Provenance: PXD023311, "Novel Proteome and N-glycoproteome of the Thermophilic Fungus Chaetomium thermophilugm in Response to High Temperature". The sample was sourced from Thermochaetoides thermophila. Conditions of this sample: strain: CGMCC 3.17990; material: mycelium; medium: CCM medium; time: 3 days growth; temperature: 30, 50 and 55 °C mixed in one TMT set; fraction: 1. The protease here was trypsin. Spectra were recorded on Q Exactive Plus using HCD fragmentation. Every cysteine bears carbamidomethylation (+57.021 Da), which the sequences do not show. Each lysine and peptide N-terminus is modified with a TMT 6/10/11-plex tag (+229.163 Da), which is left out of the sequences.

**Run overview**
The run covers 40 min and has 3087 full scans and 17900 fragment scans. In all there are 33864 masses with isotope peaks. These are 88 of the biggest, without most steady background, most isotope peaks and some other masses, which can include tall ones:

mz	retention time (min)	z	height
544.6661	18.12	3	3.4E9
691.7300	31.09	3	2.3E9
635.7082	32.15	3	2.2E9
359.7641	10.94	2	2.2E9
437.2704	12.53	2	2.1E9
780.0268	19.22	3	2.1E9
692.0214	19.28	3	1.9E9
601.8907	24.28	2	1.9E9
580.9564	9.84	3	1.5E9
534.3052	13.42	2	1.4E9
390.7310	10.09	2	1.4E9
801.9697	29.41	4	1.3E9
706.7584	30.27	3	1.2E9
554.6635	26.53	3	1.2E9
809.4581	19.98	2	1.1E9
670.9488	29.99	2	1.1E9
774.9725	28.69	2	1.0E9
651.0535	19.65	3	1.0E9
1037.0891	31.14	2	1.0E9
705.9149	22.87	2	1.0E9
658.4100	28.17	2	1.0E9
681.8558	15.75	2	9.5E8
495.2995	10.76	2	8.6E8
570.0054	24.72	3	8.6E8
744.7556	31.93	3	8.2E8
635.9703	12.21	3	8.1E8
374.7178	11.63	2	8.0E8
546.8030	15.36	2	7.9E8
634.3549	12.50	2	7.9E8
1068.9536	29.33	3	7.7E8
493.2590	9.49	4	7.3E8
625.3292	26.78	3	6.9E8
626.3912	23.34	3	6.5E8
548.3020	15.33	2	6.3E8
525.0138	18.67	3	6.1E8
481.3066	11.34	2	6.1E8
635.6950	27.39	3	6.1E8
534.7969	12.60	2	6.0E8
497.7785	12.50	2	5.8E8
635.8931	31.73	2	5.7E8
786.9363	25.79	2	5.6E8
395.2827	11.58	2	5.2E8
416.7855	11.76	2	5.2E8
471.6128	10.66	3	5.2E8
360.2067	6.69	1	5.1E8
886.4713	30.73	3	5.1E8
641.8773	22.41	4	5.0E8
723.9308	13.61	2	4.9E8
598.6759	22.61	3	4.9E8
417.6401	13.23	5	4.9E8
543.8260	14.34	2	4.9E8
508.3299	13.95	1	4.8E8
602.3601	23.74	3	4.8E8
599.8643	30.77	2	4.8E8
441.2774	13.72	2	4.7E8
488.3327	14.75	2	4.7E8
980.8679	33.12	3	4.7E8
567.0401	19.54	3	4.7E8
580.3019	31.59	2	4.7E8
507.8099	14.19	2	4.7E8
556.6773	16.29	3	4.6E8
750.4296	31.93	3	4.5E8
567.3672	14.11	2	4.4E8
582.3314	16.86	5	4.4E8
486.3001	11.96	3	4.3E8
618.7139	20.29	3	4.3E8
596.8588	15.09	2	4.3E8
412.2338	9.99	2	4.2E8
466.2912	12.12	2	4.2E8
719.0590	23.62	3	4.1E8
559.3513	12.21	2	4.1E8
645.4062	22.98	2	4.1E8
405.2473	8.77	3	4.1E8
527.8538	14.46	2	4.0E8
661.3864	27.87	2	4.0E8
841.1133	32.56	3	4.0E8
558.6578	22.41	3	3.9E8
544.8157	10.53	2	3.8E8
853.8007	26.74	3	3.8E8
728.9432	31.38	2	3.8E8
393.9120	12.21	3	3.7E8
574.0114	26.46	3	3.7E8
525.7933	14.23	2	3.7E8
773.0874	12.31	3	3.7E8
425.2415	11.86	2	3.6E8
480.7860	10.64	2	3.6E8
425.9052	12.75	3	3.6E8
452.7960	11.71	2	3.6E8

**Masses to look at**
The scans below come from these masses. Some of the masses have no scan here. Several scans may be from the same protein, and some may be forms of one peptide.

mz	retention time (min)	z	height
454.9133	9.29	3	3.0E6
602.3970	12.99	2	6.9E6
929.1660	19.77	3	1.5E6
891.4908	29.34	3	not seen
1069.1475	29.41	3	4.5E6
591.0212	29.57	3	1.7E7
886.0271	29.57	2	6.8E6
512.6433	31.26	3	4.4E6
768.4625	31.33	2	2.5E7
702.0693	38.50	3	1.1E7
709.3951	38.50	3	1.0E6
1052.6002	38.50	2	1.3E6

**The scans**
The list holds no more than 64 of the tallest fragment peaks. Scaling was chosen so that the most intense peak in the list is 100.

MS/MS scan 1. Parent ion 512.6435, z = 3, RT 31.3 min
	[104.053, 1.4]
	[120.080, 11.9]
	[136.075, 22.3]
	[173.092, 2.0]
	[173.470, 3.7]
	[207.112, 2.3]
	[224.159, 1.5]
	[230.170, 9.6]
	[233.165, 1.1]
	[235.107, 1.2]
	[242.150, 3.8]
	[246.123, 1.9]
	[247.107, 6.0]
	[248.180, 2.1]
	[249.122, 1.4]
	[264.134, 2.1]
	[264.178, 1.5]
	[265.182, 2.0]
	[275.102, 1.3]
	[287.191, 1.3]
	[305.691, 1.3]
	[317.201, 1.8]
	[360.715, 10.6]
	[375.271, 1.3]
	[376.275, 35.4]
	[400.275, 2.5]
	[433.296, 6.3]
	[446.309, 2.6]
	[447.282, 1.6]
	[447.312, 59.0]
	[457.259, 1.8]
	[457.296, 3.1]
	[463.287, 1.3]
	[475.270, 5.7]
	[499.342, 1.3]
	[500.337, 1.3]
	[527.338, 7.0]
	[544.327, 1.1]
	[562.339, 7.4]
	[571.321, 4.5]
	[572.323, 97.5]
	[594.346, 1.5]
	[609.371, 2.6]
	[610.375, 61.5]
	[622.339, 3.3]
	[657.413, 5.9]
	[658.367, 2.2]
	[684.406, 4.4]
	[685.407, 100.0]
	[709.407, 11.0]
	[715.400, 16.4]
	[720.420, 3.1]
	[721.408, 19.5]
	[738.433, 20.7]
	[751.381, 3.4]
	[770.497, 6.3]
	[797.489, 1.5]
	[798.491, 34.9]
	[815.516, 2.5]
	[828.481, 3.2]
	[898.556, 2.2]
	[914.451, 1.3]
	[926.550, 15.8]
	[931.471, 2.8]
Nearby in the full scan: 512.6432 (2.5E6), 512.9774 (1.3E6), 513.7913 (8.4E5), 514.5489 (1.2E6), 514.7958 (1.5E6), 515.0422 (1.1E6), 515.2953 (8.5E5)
Candidate: GLGDLLQYAK (confidence 0.99)
From: Thioredoxin domain-containing protein (CTHT_0038460, G0S8L0, Chaetomium thermophilum)
Marked peaks:
ion	m/z
Y immonium	136.08
internal YA-28	207.11
y2(2+)	224.16
whole tag	230.17
internal YA	235.11
internal LQ	242.15
b1	287.19
y3(2+)	305.69
y1	376.28
b2	400.28
y2	447.31
b3	457.30
a4	544.33
b4	572.32
y3	610.38
a5	657.41
b5	685.41
y4-18	720.42
y4-17	721.41
y4	738.43
a6	770.50
b6	798.49
a7	898.56
b7	926.55

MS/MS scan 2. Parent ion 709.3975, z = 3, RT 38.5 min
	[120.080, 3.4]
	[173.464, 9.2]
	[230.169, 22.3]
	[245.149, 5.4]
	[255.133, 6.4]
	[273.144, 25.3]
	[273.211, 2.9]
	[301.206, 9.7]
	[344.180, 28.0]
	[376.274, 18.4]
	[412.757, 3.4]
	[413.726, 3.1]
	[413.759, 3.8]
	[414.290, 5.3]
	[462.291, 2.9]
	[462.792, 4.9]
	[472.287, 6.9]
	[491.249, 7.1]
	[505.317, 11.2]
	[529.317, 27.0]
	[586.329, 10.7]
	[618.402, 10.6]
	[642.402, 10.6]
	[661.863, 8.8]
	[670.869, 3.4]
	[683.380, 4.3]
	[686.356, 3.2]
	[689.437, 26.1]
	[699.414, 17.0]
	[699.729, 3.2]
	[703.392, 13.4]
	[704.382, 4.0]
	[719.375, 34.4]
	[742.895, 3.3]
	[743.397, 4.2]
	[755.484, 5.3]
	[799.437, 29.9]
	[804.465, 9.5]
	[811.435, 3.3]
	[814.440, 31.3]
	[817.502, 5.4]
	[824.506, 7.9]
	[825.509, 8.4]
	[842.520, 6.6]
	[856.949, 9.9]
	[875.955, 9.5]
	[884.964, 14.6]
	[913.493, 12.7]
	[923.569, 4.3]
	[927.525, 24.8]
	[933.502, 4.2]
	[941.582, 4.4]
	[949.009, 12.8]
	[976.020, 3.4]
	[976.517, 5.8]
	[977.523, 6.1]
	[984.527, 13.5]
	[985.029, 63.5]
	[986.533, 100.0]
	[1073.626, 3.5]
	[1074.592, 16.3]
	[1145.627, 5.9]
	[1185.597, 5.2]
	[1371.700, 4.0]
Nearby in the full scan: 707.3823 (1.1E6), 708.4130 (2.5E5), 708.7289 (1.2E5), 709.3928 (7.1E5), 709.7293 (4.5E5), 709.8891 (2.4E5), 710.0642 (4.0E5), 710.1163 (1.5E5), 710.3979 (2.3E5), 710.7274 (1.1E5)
Candidate: AIDILSVMVEDALEK and a sodium ion in place of a proton (+21.982 Da), position not fixed by the fragments (confidence 0.90)
From: Thioredoxin domain-containing protein (CTHT_0038460, G0S8L0, Chaetomium thermophilum)
Marked peaks:
ion	m/z
whole tag	230.17
a1	273.21
b1	301.21
y1	376.27
b2	414.29
y2	505.32
b3	529.32
y3	618.40
b4	642.40
y10(2+)	686.36
y4	689.44
precursor-18(3+)	703.39
y11(2+)	742.90
y11(2+) iso1	743.40
b5	755.48
y12(2+)	799.44
y5	804.47
b6-18	824.51
b6-18 iso1	825.51
b6	842.52
y13(2+)	856.95
y14(2+)	913.49
b7-18	923.57
b7	941.58
y8	1185.60
y10	1371.70

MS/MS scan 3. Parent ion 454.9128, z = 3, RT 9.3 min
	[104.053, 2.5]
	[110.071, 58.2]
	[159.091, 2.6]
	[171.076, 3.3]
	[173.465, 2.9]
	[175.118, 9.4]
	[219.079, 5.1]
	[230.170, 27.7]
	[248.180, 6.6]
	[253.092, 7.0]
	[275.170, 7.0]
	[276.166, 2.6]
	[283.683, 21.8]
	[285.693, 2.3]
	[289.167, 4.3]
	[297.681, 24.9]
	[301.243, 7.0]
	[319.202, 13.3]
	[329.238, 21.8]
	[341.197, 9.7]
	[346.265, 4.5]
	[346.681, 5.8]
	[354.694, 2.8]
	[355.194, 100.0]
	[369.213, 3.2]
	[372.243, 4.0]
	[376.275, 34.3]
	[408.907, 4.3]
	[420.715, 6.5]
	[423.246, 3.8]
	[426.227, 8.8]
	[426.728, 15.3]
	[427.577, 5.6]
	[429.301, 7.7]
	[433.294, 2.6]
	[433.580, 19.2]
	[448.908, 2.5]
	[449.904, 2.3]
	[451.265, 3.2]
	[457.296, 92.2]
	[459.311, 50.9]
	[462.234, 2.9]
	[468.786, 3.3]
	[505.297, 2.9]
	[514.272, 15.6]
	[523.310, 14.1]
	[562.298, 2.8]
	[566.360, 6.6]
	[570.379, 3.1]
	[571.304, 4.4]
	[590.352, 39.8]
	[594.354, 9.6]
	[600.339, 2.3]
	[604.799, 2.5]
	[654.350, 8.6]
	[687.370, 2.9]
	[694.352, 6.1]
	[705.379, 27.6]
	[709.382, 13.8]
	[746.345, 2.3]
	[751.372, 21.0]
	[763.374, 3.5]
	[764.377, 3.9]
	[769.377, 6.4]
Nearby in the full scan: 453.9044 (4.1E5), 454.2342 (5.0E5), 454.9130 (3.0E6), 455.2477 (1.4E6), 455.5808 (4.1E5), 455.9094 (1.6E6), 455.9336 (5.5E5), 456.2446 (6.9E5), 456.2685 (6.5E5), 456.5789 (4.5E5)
Candidate: VQHDMM[Oxidation]K (confidence 0.99)
From: Methyltransferase domain-containing protein (CTHT_0030420, G0S3S1, Chaetomium thermophilum)
Marked peaks:
ion	m/z
M immonium	104.05
H immonium	110.07
whole tag	230.17
internal HD	253.09
b3-17(2+)	289.17
b3(2+)	297.68
a1	301.24
b1	329.24
b4-17(2+)	346.68
b4(2+)	355.19
y1	376.28
b5(2+)	420.72
a2	429.30
precursor-64(3+)	433.58
precursor-18(3+)	448.91
b2	457.30
y2-64	459.31
y2-18	505.30
y2	523.31
a3	566.36
y3-64	590.35
b3	594.35
y3	654.35
y4-64	705.38
b4	709.38
y4-18	751.37
y4	769.38

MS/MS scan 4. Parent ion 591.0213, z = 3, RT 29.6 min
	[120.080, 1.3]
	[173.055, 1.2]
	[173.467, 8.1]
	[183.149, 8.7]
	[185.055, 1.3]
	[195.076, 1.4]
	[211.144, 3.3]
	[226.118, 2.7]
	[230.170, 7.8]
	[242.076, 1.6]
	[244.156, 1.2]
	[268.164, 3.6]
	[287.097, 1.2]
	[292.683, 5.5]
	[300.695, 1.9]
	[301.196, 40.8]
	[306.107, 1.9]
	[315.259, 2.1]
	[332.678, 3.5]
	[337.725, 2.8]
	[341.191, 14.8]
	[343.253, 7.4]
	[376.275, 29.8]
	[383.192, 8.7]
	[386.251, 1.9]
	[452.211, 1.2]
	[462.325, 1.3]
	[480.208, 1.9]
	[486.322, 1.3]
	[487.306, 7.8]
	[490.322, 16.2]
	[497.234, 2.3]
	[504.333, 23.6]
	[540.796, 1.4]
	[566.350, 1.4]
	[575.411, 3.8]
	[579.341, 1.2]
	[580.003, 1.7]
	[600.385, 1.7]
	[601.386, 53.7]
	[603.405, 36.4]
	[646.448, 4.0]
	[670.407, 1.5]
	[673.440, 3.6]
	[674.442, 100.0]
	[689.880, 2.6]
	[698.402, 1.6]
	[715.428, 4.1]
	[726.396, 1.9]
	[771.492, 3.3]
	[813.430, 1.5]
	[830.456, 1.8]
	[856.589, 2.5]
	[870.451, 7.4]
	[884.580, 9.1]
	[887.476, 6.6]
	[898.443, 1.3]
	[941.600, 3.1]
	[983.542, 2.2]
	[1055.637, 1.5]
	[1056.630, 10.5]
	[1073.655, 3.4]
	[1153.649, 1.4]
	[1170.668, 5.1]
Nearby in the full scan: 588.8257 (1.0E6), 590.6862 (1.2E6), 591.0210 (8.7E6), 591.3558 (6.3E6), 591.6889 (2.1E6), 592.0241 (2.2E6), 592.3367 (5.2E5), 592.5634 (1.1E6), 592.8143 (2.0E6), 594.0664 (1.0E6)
Candidate: LFLAPIGDNPQK (confidence 0.99)
From: Methyltransferase domain-containing protein (CTHT_0030420, G0S3S1, Chaetomium thermophilum)
Marked peaks:
ion	m/z
F immonium	120.08
internal GD	173.06
internal PI-28	183.15
internal PI	211.14
internal PQ	226.12
whole tag	230.17
y2-17(2+)	244.16
internal PIG	268.16
internal GDN	287.10
y3-17(2+)	292.68
y3(2+)	301.20
a1	315.26
b1	343.25
y1	376.28
internal PIGD	383.19
a2	462.33
y2-18	486.32
y2-17	487.31
b2	490.32
internal PIGDN	497.23
y2	504.33
y8-17(2+)	540.80
a3	575.41
y3	601.39
b3	603.41
a4	646.45
b4	674.44
y4-17	698.40
y4	715.43
b5	771.49
y5-17	813.43
y5	830.46
a6	856.59
y6-17	870.45
b6	884.58
y6	887.48
b7	941.60
y7-17	983.54
b8	1056.63
b9-17	1153.65
b9	1170.67

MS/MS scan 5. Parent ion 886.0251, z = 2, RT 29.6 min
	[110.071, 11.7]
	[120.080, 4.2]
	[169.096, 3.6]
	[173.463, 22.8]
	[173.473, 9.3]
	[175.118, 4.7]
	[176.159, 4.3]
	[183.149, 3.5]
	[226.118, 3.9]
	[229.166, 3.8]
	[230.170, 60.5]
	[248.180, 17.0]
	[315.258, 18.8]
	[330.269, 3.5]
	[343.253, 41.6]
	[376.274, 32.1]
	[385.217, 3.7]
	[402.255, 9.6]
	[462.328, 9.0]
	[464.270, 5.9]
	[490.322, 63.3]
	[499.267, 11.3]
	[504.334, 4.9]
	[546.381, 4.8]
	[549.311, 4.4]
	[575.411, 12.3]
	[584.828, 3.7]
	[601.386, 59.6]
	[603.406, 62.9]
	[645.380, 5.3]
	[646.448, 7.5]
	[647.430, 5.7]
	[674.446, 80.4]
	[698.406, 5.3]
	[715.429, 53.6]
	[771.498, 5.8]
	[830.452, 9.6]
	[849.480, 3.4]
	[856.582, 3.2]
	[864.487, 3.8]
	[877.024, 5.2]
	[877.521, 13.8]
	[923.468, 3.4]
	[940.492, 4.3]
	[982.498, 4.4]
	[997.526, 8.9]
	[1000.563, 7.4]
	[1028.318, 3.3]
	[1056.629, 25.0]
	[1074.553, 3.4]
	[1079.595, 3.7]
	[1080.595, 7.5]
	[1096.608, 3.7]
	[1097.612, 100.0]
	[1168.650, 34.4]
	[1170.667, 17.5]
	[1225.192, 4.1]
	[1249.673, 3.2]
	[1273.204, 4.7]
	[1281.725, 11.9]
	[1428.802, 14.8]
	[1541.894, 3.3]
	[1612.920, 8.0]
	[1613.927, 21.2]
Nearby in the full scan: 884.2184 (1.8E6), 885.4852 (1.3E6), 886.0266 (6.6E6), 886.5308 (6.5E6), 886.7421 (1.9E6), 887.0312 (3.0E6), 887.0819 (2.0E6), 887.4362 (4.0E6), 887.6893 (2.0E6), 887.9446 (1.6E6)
Same neutral mass as scan 4, at another charge and at about the same time. The peaks in common include scan 4's b5, b8, b9, y1, y2, y3, y4 and y5.
Candidate: LFLAPIGDNPQK (confidence 0.99)
From: Methyltransferase domain-containing protein (CTHT_0030420, G0S3S1, Chaetomium thermophilum)
Marked peaks:
ion	m/z
F immonium	120.08
internal AP	169.10
internal PQ	226.12
whole tag	230.17
a1	315.26
b1	343.25
y1	376.27
a2	462.33
b2	490.32
y2	504.33
y8(2+)	549.31
a3	575.41
y9(2+)	584.83
y3	601.39
b3	603.41
a4	646.45
b4	674.45
y4-17	698.41
y4	715.43
b5	771.50
y5	830.45
precursor-18(2+)	877.02
precursor-17(2+)	877.52
y7	1000.56
b8	1056.63
y8-18	1079.60
y8-17	1080.60
y8	1097.61
y9	1168.65
b9	1170.67
y10	1281.73
y11	1428.80

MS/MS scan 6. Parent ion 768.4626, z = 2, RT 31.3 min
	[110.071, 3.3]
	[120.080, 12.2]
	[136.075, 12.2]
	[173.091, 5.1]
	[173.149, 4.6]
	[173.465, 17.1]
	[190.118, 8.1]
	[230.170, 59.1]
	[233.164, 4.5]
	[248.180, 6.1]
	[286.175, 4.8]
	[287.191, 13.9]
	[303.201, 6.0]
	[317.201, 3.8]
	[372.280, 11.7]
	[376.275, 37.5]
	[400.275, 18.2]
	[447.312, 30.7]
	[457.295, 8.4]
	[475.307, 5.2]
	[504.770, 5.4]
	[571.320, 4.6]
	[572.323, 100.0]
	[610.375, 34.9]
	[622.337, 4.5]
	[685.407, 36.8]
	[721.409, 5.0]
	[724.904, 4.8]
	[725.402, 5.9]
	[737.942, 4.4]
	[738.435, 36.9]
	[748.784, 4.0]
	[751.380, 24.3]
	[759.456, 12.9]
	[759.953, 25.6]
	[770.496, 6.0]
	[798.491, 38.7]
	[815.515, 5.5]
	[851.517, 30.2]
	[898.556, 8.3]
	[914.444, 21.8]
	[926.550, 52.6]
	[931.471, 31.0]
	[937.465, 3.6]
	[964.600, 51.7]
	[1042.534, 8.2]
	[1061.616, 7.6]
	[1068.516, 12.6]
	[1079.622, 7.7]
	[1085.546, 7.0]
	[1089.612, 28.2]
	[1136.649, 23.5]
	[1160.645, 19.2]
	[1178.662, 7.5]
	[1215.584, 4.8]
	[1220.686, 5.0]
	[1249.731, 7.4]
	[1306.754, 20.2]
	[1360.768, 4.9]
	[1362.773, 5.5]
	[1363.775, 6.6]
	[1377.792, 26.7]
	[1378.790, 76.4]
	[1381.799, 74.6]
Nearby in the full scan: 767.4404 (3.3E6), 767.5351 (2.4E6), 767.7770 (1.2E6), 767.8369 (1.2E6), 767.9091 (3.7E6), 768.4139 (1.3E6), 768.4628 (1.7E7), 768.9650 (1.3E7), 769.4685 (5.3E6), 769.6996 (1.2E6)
The same neutral mass as scan 1, at another charge and at about the same time. Recurring here: scan 1's b4, b5, b6, b7, y1, y2, y3 and y4.
Candidate: GLGDLLQYAK (confidence 0.99)
From: Thioredoxin domain-containing protein (CTHT_0038460, G0S8L0, Chaetomium thermophilum)
Marked peaks:
ion	m/z
Y immonium	136.08
whole tag	230.17
b1	287.19
a2	372.28
y1	376.28
b2	400.28
y2	447.31
b3	457.30
b4	572.32
y3	610.38
b5	685.41
y4-17	721.41
y4	738.44
precursor-18(2+)	759.46
precursor-17(2+)	759.95
a6	770.50
b6	798.49
y5	851.52
a7	898.56
b7	926.55
y6	964.60
y7-18	1061.62
y7	1079.62
b8	1089.61
y8	1136.65
b9	1160.65
y9	1249.73

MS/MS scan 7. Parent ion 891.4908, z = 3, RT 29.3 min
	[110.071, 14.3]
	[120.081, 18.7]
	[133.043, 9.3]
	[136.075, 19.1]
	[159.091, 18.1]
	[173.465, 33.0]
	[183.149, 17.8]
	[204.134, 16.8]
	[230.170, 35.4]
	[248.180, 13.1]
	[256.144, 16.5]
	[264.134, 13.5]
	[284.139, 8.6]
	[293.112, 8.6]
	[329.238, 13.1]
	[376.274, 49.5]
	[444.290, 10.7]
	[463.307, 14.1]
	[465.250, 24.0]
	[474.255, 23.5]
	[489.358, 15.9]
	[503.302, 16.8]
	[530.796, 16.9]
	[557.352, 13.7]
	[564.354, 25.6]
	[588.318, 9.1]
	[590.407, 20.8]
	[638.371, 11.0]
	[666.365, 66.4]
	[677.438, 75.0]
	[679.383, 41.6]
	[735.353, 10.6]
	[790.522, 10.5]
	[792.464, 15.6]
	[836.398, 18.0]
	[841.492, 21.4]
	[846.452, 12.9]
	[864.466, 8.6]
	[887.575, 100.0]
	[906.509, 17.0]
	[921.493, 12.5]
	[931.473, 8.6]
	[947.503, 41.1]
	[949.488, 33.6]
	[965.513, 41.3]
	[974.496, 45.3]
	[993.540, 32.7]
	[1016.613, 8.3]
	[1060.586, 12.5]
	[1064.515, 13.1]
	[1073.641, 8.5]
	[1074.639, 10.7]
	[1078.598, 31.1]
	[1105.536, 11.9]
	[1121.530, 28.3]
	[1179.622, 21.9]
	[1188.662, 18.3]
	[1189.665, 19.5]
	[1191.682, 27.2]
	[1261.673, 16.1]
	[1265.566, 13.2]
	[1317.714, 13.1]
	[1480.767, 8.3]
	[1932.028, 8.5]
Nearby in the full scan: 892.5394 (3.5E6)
Candidate: VSSYPTTILYEN[Deamidated]GEPISTLK at M+1 (confidence 0.90)
From: Thioredoxin domain-containing protein (CTHT_0038460, G0S8L0, Chaetomium thermophilum)
Marked peaks:
ion	m/z
Y immonium	136.08
whole tag	230.17
internal YE	293.11
b1	329.24
y1	376.27
y6(2+)	444.29
y2	489.36
b3	503.30
y3	590.41
a4	638.37
b4	666.37
y4	677.44
y5	790.52
b6-18	846.45
b6	864.47
y6	887.58
b7-18	947.50
b7	965.51
y7	1016.61
b8-18	1060.59
y8	1073.64
y8 iso1	1074.64
b8	1078.60
y9	1188.66
y9 iso1	1189.67
b9	1191.68
y10	1317.71
y11	1480.77

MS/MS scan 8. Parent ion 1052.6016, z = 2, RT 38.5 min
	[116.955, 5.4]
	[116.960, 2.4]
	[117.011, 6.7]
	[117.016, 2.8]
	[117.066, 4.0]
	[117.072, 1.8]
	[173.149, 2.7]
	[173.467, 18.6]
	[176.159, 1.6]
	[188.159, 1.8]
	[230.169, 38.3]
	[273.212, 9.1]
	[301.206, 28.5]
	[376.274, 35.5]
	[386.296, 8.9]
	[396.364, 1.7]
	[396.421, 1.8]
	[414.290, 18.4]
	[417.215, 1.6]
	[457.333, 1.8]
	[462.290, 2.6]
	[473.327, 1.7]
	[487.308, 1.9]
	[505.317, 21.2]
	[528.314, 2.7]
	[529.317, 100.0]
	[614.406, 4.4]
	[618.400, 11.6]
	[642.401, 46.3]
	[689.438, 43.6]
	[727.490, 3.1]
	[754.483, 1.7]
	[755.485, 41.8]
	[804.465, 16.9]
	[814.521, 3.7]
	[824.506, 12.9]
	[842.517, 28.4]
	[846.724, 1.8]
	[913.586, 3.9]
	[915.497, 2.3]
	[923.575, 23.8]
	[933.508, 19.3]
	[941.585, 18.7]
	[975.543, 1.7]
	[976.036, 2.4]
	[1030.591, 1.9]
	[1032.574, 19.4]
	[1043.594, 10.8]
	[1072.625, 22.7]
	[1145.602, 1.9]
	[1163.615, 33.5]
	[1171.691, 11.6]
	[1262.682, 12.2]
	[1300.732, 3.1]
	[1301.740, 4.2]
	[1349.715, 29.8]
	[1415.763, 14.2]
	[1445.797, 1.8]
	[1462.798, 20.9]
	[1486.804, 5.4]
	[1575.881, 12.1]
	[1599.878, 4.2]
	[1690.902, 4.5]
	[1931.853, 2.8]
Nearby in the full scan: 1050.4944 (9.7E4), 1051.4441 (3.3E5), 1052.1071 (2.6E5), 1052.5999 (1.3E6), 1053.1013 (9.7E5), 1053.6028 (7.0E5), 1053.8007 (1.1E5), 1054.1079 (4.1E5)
Relative to scan 2, this peptide measures about 21.98 Da lighter. Recurring here: scan 2's b5, b6, b7, y1, y2, y3, y4 and y5. Shifted by that mass: that scan's y8 to 1163.62, y10 to 1349.72.
Candidate: AIDILSVMVEDALEK (confidence 0.99)
From: Thioredoxin domain-containing protein (CTHT_0038460, G0S8L0, Chaetomium thermophilum)
Marked peaks:
ion	m/z
whole tag	230.17
a1	273.21
b1	301.21
y1	376.27
a2	386.30
b2	414.29
internal SVMV	417.22
y2-18	487.31
y2	505.32
b3	529.32
a4	614.41
y3	618.40
b4	642.40
y4	689.44
a5	727.49
b5	755.49
y5	804.47
a6	814.52
b6-18	824.51
b6	842.52
a7	913.59
y6-18	915.50
b7-18	923.58
y6	933.51
b7	941.59
y7	1032.57
precursor-18(2+)	1043.59
b8	1072.63
y8-18	1145.60
y8	1163.62
b9	1171.69
y9	1262.68
b10	1300.73
b10 iso1	1301.74
y10	1349.72
b11	1415.76
y11	1462.80
b12	1486.80
y12	1575.88
b13	1599.88
y13	1690.90

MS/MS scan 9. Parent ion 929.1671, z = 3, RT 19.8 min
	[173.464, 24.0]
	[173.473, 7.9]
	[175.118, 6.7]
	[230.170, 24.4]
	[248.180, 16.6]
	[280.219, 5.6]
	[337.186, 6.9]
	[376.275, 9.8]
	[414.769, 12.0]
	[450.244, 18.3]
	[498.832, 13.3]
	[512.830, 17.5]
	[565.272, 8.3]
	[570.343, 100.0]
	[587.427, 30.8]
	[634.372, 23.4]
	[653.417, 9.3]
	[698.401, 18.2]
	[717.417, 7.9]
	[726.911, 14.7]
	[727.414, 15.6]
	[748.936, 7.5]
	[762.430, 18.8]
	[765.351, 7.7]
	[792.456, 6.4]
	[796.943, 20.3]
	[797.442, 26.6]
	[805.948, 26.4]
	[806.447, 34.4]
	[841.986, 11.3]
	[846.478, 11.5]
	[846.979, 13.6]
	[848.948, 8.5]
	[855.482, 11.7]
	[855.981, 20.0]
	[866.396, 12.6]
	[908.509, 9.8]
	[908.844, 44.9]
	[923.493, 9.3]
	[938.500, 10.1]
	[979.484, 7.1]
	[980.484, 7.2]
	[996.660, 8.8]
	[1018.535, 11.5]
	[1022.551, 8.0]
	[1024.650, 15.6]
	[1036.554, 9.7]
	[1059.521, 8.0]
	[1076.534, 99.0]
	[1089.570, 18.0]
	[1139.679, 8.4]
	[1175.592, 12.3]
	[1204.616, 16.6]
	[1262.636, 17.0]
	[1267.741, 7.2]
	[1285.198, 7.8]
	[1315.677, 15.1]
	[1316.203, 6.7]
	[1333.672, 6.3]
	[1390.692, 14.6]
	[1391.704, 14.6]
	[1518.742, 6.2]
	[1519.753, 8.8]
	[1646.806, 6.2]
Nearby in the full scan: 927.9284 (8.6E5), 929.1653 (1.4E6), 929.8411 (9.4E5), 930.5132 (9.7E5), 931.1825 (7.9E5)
Candidate: KPSGPVN[Deamidated]QQGASVPLTAEDFQR (confidence 0.99)
From: Thioredoxin domain-containing protein (CTHT_0038460, G0S8L0, Chaetomium thermophilum)
Marked peaks:
ion	m/z
y1	175.12
whole tag	230.17
b4(2+)	414.77
y3	450.24
b6(2+)	512.83
y4	565.27
b7(2+)	570.34
b1	587.43
b8(2+)	634.37
b9(2+)	698.40
b10(2+)	726.91
b10(2+) iso1	727.41
b11(2+)	762.43
y6	765.35
b12-18(2+)	796.94
b12-18(2+) iso1	797.44
b12(2+)	805.95
b12(2+) iso1	806.45
b13-18(2+)	846.48
b13-18(2+) iso1	846.98
b13(2+)	855.48
b13(2+) iso1	855.98
y7	866.40
precursor-17(3+)	923.49
y8	979.48
y8 iso1	980.48
a6	996.66
b6	1024.65
y9	1076.53
b7	1139.68
y10	1175.59
y11	1262.64
b8	1267.74
y12	1333.67
y13	1390.69
y13 iso1	1391.70
y14	1518.74
y14 iso1	1519.75
y15	1646.81

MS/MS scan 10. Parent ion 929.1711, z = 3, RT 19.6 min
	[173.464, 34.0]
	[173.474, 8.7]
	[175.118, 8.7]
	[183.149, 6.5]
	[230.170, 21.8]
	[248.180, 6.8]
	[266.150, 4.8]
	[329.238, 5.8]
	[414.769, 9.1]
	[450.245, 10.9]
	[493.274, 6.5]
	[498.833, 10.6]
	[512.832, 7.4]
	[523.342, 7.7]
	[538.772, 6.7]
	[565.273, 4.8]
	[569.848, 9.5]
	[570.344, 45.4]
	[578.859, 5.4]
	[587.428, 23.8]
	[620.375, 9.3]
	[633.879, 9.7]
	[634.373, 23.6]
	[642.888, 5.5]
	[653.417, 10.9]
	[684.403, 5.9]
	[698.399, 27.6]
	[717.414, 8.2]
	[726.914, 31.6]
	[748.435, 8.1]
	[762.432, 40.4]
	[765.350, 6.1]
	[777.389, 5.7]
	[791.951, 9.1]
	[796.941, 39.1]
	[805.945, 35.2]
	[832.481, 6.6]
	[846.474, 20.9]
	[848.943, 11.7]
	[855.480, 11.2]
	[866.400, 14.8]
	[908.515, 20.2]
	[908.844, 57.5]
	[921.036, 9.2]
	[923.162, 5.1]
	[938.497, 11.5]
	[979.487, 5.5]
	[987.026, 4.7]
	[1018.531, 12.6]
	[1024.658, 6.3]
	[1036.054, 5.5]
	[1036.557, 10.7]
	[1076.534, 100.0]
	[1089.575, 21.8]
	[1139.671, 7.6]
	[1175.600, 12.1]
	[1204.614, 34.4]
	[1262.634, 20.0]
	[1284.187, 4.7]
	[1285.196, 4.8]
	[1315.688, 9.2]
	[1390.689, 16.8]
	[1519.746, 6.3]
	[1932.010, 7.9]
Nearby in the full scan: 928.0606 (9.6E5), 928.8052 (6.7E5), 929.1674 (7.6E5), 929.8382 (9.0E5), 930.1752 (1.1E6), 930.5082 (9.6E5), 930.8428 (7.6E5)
The same precursor as scan 9 and at about the same time. Recurring here: that scan's y4, y6, y7, y8, y9, y10, y11 and y13.
Candidate: KPSGPVN[Deamidated]QQGASVPLTAEDFQR (confidence 0.85)
From: Thioredoxin domain-containing protein (CTHT_0038460, G0S8L0, Chaetomium thermophilum)
Marked peaks:
ion	m/z
y1	175.12
whole tag	230.17
b4(2+)	414.77
y3	450.25
b6(2+)	512.83
y9(2+)	538.77
y4	565.27
b7(2+)	570.34
b1	587.43
b8(2+)	634.37
b9(2+)	698.40
b10(2+)	726.91
b11(2+)	762.43
y6	765.35
b12-18(2+)	796.94
b12(2+)	805.95
b13-18(2+)	846.47
b13(2+)	855.48
y7	866.40
precursor-18(3+)	923.16
y8	979.49
b6	1024.66
y9	1076.53
b7	1139.67
y10	1175.60
y11	1262.63
y13	1390.69

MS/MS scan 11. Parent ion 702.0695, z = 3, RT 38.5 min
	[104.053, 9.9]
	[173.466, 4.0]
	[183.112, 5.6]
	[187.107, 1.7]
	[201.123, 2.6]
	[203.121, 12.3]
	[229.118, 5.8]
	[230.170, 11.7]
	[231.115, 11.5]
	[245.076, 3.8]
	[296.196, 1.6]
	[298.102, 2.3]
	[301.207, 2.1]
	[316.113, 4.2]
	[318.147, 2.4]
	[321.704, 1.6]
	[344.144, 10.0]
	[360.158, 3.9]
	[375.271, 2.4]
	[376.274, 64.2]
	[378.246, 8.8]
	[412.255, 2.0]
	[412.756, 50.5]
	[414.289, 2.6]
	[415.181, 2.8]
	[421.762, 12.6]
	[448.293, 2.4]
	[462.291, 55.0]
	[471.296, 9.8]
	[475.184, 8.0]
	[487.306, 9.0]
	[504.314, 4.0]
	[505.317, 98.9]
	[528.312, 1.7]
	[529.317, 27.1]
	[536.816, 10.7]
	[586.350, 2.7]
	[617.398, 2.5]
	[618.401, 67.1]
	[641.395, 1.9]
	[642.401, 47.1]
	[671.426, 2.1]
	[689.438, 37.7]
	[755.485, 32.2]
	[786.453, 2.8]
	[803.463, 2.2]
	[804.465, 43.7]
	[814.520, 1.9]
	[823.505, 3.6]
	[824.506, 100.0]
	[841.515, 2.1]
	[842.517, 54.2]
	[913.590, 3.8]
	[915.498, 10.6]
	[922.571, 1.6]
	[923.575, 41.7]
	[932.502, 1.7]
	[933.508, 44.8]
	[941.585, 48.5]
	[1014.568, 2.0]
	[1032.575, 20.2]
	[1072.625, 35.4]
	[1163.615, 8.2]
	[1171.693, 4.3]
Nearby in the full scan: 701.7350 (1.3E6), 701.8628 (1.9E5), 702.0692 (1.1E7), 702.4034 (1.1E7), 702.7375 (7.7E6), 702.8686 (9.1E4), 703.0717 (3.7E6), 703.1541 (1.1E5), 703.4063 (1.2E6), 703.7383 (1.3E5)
Same neutral mass as scan 8, at another charge and at about the same time. The peaks in common include that scan's y1, y2, y3, y4, y5, y6, y7 and y8.
Candidate: AIDILSVMVEDALEK (confidence 0.99)
From: Thioredoxin domain-containing protein (CTHT_0038460, G0S8L0, Chaetomium thermophilum)
Marked peaks:
ion	m/z
M immonium	104.05
internal LS-18	183.11
internal SV	187.11
internal LS	201.12
internal VM-28	203.12
internal ID	229.12
whole tag	230.17
internal VM	231.12
internal ED	245.08
internal EDA-18	298.10
b1	301.21
internal EDA	316.11
internal SVM	318.15
internal VED	344.14
internal MVE	360.16
y1	376.27
b2	414.29
internal VEDA	415.18
internal MVED	475.18
y2-18	487.31
y2	505.32
b3	529.32
y3	618.40
b4	642.40
y4-18	671.43
y4	689.44
b5	755.49
y5-18	786.45
y5	804.47
a6	814.52
b6-18	824.51
b6	842.52
a7	913.59
y6-18	915.50
b7-18	923.58
y6	933.51
b7	941.59
y7-18	1014.57
y7	1032.58
b8	1072.63
y8	1163.62
b9	1171.69

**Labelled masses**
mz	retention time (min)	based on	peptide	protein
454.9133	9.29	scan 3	VQHDMM[Oxidation]K	Methyltransferase domain-containing protein (G0S3S1)
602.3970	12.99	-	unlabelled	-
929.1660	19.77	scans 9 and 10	KPSGPVN[Deamidated]QQGASVPLTAEDFQR	Thioredoxin domain-containing protein (G0S8L0)
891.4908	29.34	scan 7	VSSYPTTILYEN[Deamidated]GEPISTLK at M+1	Thioredoxin domain-containing protein (G0S8L0)
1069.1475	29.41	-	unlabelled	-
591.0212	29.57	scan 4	LFLAPIGDNPQK	Methyltransferase domain-containing protein (G0S3S1)
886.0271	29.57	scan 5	LFLAPIGDNPQK	Methyltransferase domain-containing protein (G0S3S1)
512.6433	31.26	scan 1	GLGDLLQYAK	Thioredoxin domain-containing protein (G0S8L0)
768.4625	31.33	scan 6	GLGDLLQYAK	Thioredoxin domain-containing protein (G0S8L0)
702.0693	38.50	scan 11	AIDILSVMVEDALEK	Thioredoxin domain-containing protein (G0S8L0)
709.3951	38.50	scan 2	AIDILSVMVEDALEK + a sodium ion in place of a proton (+21.982 Da) (site open)	Thioredoxin domain-containing protein (G0S8L0)
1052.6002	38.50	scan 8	AIDILSVMVEDALEK	Thioredoxin domain-containing protein (G0S8L0)

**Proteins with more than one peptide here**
- Scans 1, 2, 6, 7, 8, 9, 10 and 11: 4 peptides of Thioredoxin domain-containing protein (CTHT_0038460, G0S8L0, Chaetomium thermophilum). These scans cover residues 123-142, 146-160, 281-302 and 382-391 of its 750 residues.
- Scans 3, 4 and 5: 2 peptides of Methyltransferase domain-containing protein (CTHT_0030420, G0S3S1, Chaetomium thermophilum). These scans cover residues 67-73 and 80-91 of its 323 residues.